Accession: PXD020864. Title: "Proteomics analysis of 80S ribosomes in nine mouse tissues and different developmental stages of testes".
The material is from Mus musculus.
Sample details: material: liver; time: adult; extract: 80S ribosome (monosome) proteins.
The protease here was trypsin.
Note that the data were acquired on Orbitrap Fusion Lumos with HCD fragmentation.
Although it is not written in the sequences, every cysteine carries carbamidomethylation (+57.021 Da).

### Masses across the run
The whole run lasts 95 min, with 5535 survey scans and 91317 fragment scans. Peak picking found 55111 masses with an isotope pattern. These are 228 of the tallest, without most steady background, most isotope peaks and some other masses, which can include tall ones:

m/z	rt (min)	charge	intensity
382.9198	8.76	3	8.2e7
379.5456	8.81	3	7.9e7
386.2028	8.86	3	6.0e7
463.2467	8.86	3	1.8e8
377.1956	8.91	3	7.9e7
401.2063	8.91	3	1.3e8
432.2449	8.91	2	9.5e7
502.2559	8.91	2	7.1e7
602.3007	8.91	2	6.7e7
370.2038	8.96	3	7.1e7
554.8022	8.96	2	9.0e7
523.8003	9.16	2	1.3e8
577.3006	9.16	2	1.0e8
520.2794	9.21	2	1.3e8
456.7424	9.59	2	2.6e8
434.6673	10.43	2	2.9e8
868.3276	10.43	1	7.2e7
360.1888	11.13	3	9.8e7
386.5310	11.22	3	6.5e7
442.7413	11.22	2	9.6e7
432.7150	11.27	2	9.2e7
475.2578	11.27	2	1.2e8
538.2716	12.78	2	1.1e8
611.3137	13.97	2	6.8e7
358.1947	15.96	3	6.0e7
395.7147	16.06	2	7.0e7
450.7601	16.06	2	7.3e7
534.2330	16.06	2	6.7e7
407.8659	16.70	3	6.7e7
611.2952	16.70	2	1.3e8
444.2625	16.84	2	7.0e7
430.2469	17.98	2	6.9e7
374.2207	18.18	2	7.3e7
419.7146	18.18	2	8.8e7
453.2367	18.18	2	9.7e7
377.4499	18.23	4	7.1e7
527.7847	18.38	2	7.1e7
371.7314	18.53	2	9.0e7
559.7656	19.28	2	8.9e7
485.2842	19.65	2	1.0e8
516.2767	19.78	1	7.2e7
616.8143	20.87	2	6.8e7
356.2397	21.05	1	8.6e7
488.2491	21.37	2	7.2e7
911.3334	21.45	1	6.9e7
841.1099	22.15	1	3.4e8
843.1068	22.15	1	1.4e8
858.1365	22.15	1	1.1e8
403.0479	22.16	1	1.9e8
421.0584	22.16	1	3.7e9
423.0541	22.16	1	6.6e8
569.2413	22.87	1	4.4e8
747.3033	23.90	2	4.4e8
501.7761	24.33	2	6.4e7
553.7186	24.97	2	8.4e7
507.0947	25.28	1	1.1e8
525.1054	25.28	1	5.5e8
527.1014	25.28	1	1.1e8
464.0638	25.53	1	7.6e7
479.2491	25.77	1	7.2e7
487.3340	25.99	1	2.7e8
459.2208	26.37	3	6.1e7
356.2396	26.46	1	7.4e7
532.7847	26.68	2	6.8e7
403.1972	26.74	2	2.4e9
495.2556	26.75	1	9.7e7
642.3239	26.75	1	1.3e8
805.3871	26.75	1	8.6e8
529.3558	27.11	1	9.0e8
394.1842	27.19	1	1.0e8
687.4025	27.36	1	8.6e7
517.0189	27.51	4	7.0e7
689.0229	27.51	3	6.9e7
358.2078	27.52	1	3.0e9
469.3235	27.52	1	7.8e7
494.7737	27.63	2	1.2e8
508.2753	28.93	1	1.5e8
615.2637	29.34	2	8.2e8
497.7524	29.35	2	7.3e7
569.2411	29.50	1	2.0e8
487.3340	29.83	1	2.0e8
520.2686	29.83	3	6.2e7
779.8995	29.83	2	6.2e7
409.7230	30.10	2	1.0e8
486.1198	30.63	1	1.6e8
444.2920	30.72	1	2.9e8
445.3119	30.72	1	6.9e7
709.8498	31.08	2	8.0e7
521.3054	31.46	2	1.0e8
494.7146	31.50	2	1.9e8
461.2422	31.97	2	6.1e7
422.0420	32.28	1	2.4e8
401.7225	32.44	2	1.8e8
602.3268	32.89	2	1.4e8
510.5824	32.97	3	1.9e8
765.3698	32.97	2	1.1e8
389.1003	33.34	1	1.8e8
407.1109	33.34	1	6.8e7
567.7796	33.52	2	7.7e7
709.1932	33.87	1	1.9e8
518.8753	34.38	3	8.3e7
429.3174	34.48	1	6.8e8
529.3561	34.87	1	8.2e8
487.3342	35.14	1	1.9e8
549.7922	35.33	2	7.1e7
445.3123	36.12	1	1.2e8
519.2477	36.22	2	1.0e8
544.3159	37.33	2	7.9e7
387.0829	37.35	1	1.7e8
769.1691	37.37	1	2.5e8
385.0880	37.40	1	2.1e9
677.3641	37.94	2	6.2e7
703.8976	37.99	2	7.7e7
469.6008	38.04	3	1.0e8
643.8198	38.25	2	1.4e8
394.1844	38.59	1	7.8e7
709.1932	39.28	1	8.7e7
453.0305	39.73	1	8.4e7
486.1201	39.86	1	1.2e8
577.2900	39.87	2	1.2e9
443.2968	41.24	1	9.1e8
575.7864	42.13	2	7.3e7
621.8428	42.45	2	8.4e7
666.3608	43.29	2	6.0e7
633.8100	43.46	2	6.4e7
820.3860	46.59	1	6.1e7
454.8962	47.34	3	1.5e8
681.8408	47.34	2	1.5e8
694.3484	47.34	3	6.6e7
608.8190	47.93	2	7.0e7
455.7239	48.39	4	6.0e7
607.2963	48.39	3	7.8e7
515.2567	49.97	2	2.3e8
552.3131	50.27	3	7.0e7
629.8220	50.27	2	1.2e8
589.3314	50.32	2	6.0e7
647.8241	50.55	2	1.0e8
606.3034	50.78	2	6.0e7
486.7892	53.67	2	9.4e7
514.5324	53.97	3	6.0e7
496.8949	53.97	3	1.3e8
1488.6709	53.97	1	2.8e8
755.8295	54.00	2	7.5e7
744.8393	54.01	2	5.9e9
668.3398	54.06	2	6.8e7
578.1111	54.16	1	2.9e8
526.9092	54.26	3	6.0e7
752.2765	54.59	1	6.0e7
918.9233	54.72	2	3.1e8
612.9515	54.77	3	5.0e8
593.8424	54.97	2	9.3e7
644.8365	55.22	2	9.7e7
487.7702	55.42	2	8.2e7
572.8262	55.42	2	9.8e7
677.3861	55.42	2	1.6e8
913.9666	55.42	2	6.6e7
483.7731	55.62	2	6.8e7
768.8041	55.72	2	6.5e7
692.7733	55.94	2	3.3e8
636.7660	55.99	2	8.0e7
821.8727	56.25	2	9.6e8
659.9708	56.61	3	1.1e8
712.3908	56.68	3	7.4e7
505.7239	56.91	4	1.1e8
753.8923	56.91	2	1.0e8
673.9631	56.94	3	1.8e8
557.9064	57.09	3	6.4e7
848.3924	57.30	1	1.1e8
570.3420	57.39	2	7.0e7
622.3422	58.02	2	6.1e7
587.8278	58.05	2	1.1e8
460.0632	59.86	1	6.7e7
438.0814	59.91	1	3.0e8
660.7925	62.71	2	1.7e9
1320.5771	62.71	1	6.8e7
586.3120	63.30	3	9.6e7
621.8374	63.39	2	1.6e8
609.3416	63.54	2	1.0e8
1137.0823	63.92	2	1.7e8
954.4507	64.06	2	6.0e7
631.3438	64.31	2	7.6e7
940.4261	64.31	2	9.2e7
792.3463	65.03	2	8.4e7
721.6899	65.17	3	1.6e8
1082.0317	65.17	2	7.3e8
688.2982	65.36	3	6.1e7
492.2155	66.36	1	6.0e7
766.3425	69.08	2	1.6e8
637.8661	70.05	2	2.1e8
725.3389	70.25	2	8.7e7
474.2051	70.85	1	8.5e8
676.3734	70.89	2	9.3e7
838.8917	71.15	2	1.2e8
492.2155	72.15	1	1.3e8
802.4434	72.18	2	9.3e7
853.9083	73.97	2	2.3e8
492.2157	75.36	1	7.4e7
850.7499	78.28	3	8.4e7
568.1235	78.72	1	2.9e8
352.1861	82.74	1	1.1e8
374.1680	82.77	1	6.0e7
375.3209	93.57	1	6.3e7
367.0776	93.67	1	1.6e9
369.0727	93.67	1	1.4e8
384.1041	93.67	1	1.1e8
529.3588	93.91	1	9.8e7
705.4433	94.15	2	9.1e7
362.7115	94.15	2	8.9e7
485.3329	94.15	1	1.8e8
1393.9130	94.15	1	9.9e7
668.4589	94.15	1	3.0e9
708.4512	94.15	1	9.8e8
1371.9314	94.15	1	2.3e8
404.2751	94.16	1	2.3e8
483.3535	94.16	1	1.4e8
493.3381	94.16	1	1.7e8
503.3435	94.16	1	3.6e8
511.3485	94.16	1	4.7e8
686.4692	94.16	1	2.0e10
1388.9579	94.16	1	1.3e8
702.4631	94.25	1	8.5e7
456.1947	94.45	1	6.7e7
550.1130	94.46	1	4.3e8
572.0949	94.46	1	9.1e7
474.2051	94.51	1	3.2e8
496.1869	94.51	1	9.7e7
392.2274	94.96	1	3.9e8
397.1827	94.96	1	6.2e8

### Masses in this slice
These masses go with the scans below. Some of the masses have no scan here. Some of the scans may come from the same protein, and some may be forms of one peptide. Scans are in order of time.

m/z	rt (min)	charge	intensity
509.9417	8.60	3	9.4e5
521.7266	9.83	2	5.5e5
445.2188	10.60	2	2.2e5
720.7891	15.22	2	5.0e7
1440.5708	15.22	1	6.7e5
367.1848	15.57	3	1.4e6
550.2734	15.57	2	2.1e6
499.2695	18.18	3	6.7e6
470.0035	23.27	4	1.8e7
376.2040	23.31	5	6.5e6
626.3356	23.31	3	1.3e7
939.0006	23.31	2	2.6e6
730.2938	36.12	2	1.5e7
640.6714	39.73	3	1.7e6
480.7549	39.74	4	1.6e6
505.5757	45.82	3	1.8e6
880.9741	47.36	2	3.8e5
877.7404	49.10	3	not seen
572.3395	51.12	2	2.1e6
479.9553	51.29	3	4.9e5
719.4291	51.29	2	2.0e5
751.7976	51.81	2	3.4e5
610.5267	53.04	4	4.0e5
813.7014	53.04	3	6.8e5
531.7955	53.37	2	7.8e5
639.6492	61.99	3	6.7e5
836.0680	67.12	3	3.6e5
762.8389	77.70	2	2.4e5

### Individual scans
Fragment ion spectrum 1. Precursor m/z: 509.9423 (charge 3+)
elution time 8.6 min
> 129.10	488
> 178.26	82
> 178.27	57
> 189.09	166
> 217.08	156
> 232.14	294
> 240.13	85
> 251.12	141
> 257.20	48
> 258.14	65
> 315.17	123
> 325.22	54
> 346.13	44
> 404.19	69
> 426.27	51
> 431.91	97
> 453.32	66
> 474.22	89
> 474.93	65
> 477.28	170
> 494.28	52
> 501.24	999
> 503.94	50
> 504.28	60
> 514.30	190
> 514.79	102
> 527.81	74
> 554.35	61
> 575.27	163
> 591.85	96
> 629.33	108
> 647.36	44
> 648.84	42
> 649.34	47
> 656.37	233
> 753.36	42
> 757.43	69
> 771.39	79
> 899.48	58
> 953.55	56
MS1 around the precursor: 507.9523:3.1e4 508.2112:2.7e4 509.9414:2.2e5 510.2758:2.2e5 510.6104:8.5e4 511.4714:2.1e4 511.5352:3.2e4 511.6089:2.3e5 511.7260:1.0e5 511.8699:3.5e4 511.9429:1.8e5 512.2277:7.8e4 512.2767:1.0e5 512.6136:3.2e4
Peak identities: 232.14 -> y2, 404.19 -> y4, 501.24 -> y5, 251.12 -> y5++, 629.33 -> y6, 315.17 -> y6++, 757.43 -> y7, 953.55 -> y9, 477.28 -> y9++, 527.81 -> y10++, 591.85 -> y11++, 656.37 -> y12++, 217.08 -> b2, 346.13 -> b3, 474.22 -> b4, 575.27 -> b5, 771.39 -> b7, 899.48 -> b8, 514.30 -> b9++, 648.84 -> b12++, 647.36 -> y12-H2O++, 189.09 -> a2, 503.94 -> parent-H2O+++, 240.13 -> int. EK-H2O, 257.20 -> int. KK, 258.14 -> int. EK, 325.22 -> int. PVK, 426.27 -> int. KTPV, 453.32 -> int. PVKK, 504.28 -> parent-H2O+++ M+1
Suggested sequence: SEEKTPVKKPGDGR (near certain)

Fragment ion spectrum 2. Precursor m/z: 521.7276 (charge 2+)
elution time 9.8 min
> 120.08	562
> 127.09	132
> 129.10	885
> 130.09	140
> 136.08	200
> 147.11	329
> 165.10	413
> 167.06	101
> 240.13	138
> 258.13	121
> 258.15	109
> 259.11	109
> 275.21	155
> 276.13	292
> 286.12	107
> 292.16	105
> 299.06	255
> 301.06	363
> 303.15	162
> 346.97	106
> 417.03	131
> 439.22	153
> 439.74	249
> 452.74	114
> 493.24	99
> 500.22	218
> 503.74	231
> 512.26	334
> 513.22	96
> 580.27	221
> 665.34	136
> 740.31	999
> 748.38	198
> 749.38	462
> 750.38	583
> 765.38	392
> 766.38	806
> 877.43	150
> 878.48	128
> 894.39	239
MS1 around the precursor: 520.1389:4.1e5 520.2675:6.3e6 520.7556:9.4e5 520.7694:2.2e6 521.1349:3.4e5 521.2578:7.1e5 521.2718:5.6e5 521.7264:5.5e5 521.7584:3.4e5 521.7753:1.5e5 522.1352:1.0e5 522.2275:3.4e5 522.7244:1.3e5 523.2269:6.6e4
Peak identities: 147.11 -> y1, 493.24 -> y4, 580.27 -> y5, 740.31 -> y6, 303.15 -> b2, 129.10 -> y1-H2O, 130.09 -> y1-NH3, 258.15 -> y2-NH3, 894.39 -> y7-NH3, 286.12 -> b2-NH3, 513.22 -> parent-NH3++
Suggested sequence: MK[+43.0058]CSSMQK (likely) or [+43.0058]-MKCSSMQK (long shot)

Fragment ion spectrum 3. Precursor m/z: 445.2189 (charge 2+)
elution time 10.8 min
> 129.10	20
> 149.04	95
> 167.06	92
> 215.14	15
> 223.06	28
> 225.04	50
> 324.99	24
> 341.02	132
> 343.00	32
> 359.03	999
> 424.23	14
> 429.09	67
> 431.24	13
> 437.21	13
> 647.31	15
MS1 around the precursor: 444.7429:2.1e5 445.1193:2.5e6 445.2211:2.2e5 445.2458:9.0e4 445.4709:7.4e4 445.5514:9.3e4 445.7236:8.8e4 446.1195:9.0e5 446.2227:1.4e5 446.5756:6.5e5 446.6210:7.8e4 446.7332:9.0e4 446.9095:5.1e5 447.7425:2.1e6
Peak identities: 431.24 -> y4, 647.31 -> y6, 215.14 -> a2
Suggested sequence: ELTDAQGR (very likely)

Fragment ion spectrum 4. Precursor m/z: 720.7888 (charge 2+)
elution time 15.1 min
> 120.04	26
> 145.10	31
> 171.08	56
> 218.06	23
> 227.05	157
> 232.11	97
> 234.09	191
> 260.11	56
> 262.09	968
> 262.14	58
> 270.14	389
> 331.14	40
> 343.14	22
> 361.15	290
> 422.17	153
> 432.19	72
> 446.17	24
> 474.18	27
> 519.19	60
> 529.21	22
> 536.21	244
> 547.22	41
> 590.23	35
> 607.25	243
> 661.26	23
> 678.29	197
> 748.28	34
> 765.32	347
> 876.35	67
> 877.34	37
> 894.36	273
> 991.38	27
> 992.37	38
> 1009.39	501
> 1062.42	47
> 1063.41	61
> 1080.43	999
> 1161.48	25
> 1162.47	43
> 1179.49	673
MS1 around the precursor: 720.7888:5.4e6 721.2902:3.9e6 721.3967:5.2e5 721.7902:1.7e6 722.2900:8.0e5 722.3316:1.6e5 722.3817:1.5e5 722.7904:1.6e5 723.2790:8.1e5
Peak identities: 262.14 -> y2, 422.17 -> y3, 536.21 -> y4, 607.25 -> y5, 678.29 -> y6, 765.32 -> y7, 894.36 -> y8, 1009.39 -> y9, 1080.43 -> y10, 1179.49 -> y11, 262.09 -> b2, 361.15 -> b3, 432.19 -> b4, 547.22 -> b5, 519.19 -> y4-NH3, 590.23 -> y5-NH3, 661.26 -> y6-NH3, 876.35 -> y8-H2O, 877.34 -> y8-NH3, 991.38 -> y9-H2O, 1062.42 -> y10-H2O, 1161.48 -> y11-H2O, 1162.47 -> y11-NH3, 343.14 -> b3-H2O, 529.21 -> b5-H2O, 234.09 -> a2, 232.11 -> int. CV-CO, 260.11 -> int. CV, 331.14 -> int. CVA, 446.17 -> int. CVAD, 1063.41 -> y10-H2O M+1
Suggested sequence: TCVADESAANCDK (near certain)

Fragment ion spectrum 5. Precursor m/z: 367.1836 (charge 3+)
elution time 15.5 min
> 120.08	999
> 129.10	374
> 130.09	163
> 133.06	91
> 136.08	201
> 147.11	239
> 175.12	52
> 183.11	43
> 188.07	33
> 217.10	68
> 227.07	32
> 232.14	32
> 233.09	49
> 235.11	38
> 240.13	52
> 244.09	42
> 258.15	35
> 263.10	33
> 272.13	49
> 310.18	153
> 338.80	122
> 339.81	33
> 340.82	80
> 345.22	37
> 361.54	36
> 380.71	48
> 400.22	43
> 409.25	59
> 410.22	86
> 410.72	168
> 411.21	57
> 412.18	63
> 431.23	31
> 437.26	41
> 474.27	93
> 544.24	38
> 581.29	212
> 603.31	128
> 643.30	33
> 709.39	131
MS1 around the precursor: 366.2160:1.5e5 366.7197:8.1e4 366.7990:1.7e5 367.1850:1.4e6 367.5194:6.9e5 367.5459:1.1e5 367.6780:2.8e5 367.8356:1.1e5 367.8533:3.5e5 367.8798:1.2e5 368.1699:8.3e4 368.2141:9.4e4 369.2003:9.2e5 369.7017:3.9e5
Peak identities: 147.11 -> y1, 310.18 -> y2, 409.25 -> y3, 581.29 -> y5, 709.39 -> y6, 263.10 -> b2, 129.10 -> y1-H2O, 130.09 -> y1-NH3, 410.22 -> y7-H2O++, 410.72 -> y7-NH3++, 235.11 -> a2, 244.09 -> int. DQ, 400.22 -> int. KGDV, 120.08 -> Imm-F, 136.08 -> Imm-Y
Suggested sequence: FDQKGDVYK (near certain)

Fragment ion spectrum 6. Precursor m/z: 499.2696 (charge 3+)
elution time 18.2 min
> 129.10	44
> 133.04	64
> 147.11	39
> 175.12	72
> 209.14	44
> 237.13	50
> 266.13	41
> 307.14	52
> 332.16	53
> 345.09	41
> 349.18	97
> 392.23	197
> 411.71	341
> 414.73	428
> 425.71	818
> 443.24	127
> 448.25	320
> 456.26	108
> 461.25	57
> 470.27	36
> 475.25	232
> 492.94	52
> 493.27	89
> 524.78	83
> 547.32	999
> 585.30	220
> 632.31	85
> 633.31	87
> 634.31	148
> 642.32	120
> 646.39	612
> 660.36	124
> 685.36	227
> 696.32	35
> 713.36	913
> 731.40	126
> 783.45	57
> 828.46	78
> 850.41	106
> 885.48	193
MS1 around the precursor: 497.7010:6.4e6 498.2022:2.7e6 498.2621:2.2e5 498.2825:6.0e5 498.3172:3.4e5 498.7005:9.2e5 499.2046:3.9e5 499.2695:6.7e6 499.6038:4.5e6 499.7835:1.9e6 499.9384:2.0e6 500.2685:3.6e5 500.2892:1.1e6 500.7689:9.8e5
Peak identities: 175.12 -> y1, 349.18 -> y3, 448.25 -> y4, 547.32 -> y5, 646.39 -> y6, 783.45 -> y7, 392.23 -> y7++, 456.26 -> y9++, 470.27 -> b4, 585.30 -> b5, 642.32 -> b6, 713.36 -> b7, 850.41 -> b8, 425.71 -> b8++, 475.25 -> b9++, 524.78 -> b10++, 332.16 -> y3-NH3, 685.36 -> a7, 493.27 -> parent-H2O+++, 209.14 -> int. HV-CO, 237.13 -> int. HV, 266.13 -> int. GAH
Suggested sequence: RLAEDGAHVVVSSR (near certain)
Likely also present: IGPASQGLQK/2 at m/z 499.78, with 147.11 -> y1, 660.36 -> y6, 731.40 -> y7, 828.46 -> y8, 885.48 -> y9

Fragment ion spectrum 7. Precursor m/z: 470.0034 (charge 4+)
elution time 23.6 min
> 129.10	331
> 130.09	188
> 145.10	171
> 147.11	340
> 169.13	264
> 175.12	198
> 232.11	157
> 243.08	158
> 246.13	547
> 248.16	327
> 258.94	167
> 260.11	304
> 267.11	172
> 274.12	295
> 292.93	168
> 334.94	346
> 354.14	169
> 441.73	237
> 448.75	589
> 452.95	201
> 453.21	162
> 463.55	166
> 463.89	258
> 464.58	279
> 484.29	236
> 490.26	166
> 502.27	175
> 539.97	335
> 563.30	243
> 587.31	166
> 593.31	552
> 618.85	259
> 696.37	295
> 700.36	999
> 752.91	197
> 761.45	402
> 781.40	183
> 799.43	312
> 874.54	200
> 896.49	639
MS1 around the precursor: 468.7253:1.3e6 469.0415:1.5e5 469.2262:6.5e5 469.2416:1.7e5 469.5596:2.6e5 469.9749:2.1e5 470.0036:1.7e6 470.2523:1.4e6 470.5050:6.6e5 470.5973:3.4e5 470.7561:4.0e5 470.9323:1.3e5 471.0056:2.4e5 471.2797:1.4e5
Peak identities: 147.11 -> y1, 248.16 -> y2, 484.29 -> y4, 700.36 -> y6, 799.43 -> y7, 896.49 -> y8, 448.75 -> y8++, 696.37 -> y12++, 464.58 -> y12+++, 752.91 -> y13++, 502.27 -> y13+++, 539.97 -> y14+++, 593.31 -> y15+++, 260.11 -> b2, 129.10 -> y1-H2O, 130.09 -> y1-NH3, 490.26 -> y9-H2O++, 232.11 -> a2, 246.13 -> int. CL-CO, 267.11 -> int. HE, 274.12 -> int. CL, 354.14 -> int. SEH, 453.21 -> int. VSEH
Suggested sequence: VCLLHEKTPVSEHVTK (near certain)

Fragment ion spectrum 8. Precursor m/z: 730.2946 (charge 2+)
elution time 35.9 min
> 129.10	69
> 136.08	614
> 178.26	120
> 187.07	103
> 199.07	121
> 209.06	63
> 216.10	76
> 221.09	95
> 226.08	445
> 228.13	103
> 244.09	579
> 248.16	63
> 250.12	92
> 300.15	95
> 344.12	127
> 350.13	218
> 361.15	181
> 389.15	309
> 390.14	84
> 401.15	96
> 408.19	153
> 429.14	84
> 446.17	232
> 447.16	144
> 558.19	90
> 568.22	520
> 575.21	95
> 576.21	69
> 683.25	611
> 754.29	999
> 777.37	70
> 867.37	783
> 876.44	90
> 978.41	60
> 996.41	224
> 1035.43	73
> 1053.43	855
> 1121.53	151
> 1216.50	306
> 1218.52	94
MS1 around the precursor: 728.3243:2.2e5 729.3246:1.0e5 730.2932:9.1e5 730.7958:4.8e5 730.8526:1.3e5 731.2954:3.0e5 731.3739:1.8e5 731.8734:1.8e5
Peak identities: 248.16 -> y2, 408.19 -> y3, 568.22 -> y4, 683.25 -> y5, 754.29 -> y6, 867.37 -> y7, 996.41 -> y8, 1053.43 -> y9, 1216.50 -> y10, 244.09 -> b2, 129.10 -> y1-H2O, 1035.43 -> y9-H2O, 226.08 -> b2-H2O, 389.15 -> b3-H2O, 446.17 -> b4-H2O, 575.21 -> b5-H2O, 216.10 -> a2, 187.07 -> int. GE, 221.09 -> int. YG, 300.15 -> int. GEL, 350.13 -> int. YGE, 136.08 -> Imm-Y
Suggested sequence: ENYGELADCCTK (near certain)

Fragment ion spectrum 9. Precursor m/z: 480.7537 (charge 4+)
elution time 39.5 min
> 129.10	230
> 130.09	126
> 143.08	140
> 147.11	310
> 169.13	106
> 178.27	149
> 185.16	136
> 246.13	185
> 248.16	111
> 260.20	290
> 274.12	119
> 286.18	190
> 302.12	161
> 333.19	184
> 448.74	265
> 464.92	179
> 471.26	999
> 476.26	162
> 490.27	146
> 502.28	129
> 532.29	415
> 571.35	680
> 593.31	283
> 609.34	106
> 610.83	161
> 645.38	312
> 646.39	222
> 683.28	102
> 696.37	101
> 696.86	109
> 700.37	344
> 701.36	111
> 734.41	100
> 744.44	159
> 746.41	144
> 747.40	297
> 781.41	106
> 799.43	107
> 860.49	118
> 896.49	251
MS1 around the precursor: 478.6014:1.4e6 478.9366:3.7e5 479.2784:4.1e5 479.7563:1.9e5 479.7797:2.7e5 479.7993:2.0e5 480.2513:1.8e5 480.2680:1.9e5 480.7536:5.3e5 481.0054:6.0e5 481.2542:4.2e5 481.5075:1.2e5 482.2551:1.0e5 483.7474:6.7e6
Relative to scan 7, the neutral mass is about 43.00 Da heavier. Shared peaks include that scan's y2, y6, y7, y8, y8++, y12++, y13+++ and y15+++.
Peak identities: 147.11 -> y1, 248.16 -> y2, 700.37 -> y6, 799.43 -> y7, 896.49 -> y8, 448.74 -> y8++, 696.37 -> y12++, 502.28 -> y13+++, 593.31 -> y15+++, 143.08 -> b1, 610.83 -> b10++, 129.10 -> y1-H2O, 130.09 -> y1-NH3, 490.27 -> y9-H2O++, 696.86 -> y12++ M+1
Suggested sequence: [+43.0058]-VCLLHEKTPVSEHVTK (very likely)

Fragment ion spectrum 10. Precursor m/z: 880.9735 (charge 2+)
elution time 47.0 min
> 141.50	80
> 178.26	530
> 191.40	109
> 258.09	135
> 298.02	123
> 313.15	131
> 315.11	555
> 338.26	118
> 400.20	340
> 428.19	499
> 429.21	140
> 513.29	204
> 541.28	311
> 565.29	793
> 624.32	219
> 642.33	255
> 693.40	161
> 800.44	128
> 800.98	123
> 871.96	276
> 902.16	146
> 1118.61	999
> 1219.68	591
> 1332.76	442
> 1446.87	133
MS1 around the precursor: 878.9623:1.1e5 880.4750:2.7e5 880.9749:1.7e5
Peak identities: 565.29 -> y5, 693.40 -> y6, 1118.61 -> y10, 1219.68 -> y11, 1332.76 -> y12, 258.09 -> b2, 315.11 -> b3, 428.19 -> b4, 541.28 -> b5, 642.33 -> b6, 624.32 -> b6-H2O, 400.20 -> a4, 513.29 -> a5, 871.96 -> parent-NH3++, 313.15 -> int. PSQ
Suggested sequence: CPGLLTPSQIKPGTYK picked at isotope +1 (very likely)

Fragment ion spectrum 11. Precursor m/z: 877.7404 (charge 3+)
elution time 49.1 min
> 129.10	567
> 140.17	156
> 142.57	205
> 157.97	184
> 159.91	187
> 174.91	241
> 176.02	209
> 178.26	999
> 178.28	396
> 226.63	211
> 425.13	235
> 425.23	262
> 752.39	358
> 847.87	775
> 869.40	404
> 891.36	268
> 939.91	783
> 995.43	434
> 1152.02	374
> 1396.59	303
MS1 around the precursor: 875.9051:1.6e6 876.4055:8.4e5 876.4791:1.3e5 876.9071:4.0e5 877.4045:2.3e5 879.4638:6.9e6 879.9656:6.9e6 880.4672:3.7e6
Peak identities: 847.87 -> y15++, 891.36 -> y16++, 939.91 -> y17++, 752.39 -> b6, 425.23 -> b7++, 995.43 -> y18-H2O++
Suggested sequence: KVTFFEPSPGDENGTSNKDEEFR picked at isotope +1 (toss-up)

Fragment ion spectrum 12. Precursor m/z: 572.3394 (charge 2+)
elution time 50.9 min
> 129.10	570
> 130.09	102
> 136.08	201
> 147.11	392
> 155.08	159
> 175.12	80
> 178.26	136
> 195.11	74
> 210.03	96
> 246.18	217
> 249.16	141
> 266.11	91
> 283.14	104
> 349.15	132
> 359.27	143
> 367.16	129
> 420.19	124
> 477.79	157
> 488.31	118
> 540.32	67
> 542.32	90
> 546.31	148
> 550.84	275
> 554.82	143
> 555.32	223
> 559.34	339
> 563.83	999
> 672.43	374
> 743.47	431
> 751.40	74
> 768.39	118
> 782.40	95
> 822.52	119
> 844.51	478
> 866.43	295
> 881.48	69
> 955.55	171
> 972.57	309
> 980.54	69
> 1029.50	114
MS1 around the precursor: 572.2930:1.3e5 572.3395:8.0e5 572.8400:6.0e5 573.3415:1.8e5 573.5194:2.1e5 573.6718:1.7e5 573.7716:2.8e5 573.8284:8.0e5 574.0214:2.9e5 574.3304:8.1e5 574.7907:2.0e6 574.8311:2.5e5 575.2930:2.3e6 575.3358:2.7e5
Peak identities: 147.11 -> y1, 246.18 -> y2, 359.27 -> y3, 488.31 -> y4, 559.34 -> y5, 672.43 -> y6, 743.47 -> y7, 844.51 -> y8, 972.57 -> y9, 129.10 -> y1-H2O, 130.09 -> y1-NH3, 542.32 -> y5-NH3, 955.55 -> y9-NH3, 477.79 -> y9-H2O++, 283.14 -> b2-NH3, 768.39 -> b7-NH3, 881.48 -> b8-NH3, 980.54 -> b9-NH3, 563.83 -> parent-NH3++
Suggested sequence: [+43.0058]-KQTALAELVK (very likely) or K[+43.0058]QTALAELVK (long shot)

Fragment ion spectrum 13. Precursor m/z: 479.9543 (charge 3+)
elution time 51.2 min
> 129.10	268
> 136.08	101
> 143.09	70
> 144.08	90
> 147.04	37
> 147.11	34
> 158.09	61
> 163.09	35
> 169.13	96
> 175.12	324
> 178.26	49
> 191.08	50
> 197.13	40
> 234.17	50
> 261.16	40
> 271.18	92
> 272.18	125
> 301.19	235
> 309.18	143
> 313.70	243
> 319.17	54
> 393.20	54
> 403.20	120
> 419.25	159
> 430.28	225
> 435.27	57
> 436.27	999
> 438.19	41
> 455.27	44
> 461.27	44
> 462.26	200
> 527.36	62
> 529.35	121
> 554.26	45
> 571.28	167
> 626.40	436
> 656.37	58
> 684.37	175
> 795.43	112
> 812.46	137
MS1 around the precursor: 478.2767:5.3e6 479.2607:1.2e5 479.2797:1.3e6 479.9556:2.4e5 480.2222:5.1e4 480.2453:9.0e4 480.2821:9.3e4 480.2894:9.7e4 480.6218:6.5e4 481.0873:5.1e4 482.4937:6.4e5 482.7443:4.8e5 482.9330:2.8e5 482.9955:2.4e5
Peak identities: 175.12 -> y1, 430.28 -> y4, 529.35 -> y5, 626.40 -> y6, 313.70 -> y6++, 571.28 -> b4, 684.37 -> b5, 812.46 -> b6, 455.27 -> b7++, 158.09 -> y1-NH3, 554.26 -> b4-NH3, 795.43 -> b6-NH3, 129.10 -> a1, 656.37 -> a5, 169.13 -> int. PV-CO, 197.13 -> int. PV
Suggested sequence: [+43.0058]-LREELKPVALAR (very likely)

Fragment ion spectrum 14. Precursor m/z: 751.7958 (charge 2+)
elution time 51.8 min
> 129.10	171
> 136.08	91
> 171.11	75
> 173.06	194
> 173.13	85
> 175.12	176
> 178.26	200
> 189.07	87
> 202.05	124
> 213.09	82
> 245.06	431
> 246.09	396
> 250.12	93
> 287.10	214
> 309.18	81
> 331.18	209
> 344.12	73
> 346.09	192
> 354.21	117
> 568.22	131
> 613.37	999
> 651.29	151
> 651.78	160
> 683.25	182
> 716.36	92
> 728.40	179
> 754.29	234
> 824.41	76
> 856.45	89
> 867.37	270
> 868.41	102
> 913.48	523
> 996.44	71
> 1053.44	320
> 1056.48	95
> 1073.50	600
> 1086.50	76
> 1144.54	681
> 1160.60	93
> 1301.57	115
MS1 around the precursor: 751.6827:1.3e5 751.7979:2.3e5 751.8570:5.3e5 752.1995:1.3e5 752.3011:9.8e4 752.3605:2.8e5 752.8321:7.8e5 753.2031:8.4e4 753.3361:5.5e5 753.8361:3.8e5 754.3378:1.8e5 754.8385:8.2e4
Against scan 8, the neutral mass is about 43.00 Da heavier. The peaks in common include that scan's y4, y5, y6, y7 and y9. Moved by the same mass: scan 8's b2 to 287.10.
Peak identities: 568.22 -> y4, 683.25 -> y5, 754.29 -> y6, 867.37 -> y7, 1053.44 -> y9, 173.06 -> b1, 287.10 -> b2, 129.10 -> y1-H2O, 136.08 -> Imm-Y
Suggested sequence: [+43.0058]-ENYGELADCCTK (very likely)

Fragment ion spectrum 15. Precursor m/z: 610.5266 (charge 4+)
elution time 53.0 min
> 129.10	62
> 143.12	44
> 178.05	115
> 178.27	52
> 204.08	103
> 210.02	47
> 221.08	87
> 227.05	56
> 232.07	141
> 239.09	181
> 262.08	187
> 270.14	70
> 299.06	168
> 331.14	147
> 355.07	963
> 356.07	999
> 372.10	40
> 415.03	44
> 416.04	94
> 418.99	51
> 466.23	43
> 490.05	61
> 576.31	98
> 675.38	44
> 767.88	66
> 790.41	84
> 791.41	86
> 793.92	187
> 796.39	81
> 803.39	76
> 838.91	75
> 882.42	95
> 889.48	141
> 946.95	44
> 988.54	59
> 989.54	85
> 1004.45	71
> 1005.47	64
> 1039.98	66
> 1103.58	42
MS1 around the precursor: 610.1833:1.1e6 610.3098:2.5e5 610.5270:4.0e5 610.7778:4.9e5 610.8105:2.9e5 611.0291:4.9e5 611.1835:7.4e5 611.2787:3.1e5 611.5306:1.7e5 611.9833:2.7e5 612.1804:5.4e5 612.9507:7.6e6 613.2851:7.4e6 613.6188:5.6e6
Peak identities: 466.23 -> y4, 767.88 -> y13++, 803.39 -> y14++, 838.91 -> y15++, 882.42 -> y16++, 946.95 -> y17++, 1004.45 -> y18++, 1039.98 -> y19++, 262.08 -> b2, 129.10 -> y1-H2O
Suggested sequence: TCVADESAANCDKSLHTLFGDK (very likely)
Likely also present: CAVVDVPFGGAK/2 at m/z 610.31, with 232.07 -> b2, 331.14 -> b3, 675.38 -> y7, 790.41 -> y8, 889.48 -> y9, 988.54 -> y10

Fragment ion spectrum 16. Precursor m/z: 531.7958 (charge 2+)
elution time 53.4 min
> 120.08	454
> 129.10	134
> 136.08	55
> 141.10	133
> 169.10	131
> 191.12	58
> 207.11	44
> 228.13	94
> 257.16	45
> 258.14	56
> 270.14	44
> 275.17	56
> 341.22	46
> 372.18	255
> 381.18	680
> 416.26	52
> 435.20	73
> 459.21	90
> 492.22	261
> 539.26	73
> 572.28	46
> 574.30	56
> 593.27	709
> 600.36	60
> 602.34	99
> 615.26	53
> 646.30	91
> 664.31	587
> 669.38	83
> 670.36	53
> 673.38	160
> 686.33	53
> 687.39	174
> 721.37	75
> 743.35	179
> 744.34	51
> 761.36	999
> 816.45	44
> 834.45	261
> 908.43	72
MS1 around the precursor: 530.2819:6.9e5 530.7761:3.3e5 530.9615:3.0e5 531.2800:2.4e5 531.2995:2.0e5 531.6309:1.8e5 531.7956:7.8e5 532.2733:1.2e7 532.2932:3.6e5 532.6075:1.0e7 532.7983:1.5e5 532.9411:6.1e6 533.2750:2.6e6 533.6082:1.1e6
Peak identities: 416.26 -> y4, 602.34 -> y5, 673.38 -> y6, 191.12 -> a2, 120.08 -> Imm-F
Suggested sequence: AFK[+43.0058]AWAVAR (long shot) or [+43.0058]-AFKAWAVAR (long shot)

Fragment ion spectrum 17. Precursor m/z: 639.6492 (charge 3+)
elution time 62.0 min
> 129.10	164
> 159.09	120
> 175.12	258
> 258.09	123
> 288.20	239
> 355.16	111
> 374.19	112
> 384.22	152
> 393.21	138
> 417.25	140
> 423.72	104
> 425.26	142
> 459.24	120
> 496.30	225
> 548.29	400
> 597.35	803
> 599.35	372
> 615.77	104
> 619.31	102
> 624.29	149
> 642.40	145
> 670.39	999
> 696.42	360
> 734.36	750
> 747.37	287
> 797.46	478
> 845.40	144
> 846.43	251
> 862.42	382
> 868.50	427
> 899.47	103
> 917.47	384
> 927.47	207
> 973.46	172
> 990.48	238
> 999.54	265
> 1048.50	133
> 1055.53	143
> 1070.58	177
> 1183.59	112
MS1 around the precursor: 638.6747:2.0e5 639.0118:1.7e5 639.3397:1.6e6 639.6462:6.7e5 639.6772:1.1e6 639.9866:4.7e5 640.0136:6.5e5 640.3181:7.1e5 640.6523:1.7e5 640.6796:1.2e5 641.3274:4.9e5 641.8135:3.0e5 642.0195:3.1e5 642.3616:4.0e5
Peak identities: 175.12 -> y1, 288.20 -> y2, 417.25 -> y3, 548.29 -> y4, 734.36 -> y5, 862.42 -> y6, 990.48 -> y7, 624.29 -> y9++, 599.35 -> b5, 670.39 -> b6, 384.22 -> b7++, 927.47 -> b8, 1055.53 -> b9, 1183.59 -> b10, 845.40 -> y6-NH3, 973.46 -> y7-NH3, 615.77 -> y9-NH3++, 642.40 -> a6, 899.47 -> a8, 258.09 -> int. PC, 159.09 -> Imm-W
Suggested sequence: LSRLEAPCQQWMELR (very likely)

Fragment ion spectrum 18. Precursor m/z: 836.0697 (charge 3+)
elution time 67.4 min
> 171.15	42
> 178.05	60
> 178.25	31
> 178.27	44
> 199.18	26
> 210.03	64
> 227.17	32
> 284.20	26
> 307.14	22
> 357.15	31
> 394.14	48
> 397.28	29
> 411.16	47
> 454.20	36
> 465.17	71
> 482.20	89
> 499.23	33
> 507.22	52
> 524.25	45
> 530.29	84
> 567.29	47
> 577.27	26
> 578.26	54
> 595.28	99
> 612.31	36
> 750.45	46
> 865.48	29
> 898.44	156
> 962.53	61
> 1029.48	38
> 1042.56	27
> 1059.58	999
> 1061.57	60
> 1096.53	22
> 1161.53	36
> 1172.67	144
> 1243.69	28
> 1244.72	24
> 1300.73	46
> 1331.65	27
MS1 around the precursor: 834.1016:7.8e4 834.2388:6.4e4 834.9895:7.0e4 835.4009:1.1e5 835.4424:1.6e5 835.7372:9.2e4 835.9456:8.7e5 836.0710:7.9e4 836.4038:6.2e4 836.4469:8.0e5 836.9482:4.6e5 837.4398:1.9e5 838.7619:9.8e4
Peak identities: -
Suggested sequence: no peptide assigned

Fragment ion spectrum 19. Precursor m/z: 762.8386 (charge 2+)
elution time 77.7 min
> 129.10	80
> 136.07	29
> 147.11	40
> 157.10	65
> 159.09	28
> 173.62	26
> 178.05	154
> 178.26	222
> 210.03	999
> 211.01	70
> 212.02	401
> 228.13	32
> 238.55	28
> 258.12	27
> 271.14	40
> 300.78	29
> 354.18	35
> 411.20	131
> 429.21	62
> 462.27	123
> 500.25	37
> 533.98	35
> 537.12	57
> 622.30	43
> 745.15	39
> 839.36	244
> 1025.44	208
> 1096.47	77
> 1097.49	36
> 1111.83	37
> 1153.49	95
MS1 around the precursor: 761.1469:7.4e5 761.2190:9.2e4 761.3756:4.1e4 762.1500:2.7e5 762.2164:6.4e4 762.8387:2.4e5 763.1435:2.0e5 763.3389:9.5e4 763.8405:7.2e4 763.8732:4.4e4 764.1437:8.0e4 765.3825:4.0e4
Peak identities: 147.11 -> y1, 462.27 -> y4, 622.30 -> y5, 839.36 -> y7, 1025.44 -> y8, 1096.47 -> y9, 1153.49 -> y10, 157.10 -> b1, 271.14 -> b2, 429.21 -> b4, 500.25 -> b5, 354.18 -> b3-H2O, 411.20 -> b4-H2O, 129.10 -> a1, 159.09 -> Imm-W
Suggested sequence: [+43.0058]-LNTGAWGCCPFAK (very likely)

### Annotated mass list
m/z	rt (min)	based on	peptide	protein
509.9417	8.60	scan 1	SEEKTPVKKPGDGR	Stau1
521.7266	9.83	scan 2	MK[+43.0058]CSSMQK (site uncertain)	Alb
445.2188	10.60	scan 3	ELTDAQGR	Echdc3
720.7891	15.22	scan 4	TCVADESAANCDK	Alb
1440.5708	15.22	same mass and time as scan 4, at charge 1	TCVADESAANCDK	Alb
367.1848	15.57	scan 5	FDQKGDVYK	Dbt
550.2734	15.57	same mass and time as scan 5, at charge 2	FDQKGDVYK	Dbt
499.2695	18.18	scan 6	RLAEDGAHVVVSSR	Dhrs4
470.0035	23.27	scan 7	VCLLHEKTPVSEHVTK	Alb
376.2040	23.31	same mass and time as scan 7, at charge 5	VCLLHEKTPVSEHVTK	Alb
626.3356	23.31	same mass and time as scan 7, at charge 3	VCLLHEKTPVSEHVTK	Alb
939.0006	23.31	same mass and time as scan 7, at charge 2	VCLLHEKTPVSEHVTK	Alb
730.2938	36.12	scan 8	ENYGELADCCTK	Alb
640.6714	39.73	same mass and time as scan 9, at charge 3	[+43.0058]-VCLLHEKTPVSEHVTK	Alb
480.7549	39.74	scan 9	[+43.0058]-VCLLHEKTPVSEHVTK	Alb
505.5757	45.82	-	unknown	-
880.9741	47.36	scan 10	CPGLLTPSQIKPGTYK picked at isotope +1	Urah
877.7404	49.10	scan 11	KVTFFEPSPGDENGTSNKDEEFR picked at isotope +1 (uncertain)	Stau1, if the peptide is right
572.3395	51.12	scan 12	[+43.0058]-KQTALAELVK (site uncertain)	Alb
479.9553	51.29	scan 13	[+43.0058]-LREELKPVALAR	Dbt
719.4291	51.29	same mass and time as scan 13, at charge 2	[+43.0058]-LREELKPVALAR	Dbt
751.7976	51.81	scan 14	[+43.0058]-ENYGELADCCTK	Alb
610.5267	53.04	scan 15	TCVADESAANCDKSLHTLFGDK	Alb
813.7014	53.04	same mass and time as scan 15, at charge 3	TCVADESAANCDKSLHTLFGDK	Alb
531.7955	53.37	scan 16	AFK[+43.0058]AWAVAR (only a guess)	Alb, if the peptide is right
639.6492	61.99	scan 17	LSRLEAPCQQWMELR	Urah
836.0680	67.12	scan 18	unknown	-
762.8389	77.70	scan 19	[+43.0058]-LNTGAWGCCPFAK	Grn

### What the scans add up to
- Scans 2, 4, 7, 8, 9, 12, 14 and 15: 6 peptides of Albumin (Alb, P07724). These scans cover residues 76-97, 106-117, 222-229, 484-499 and 549-558 of its 608 residues. Scan 16 may belong here too.
- Scans 5 and 13: 2 peptides of Lipoamide acyltransferase component of branched-chain alpha-keto acid dehydrogenase complex, mitochondrial (Dbt, P53395). These scans cover residues 290-301 and 432-440 of its 482 residues.
- Scans 10 and 17: 2 peptides of 5-hydroxyisourate hydrolase (Urah, Q9CRB3). These scans cover residues 28-42 and 52-67 of its 118 residues.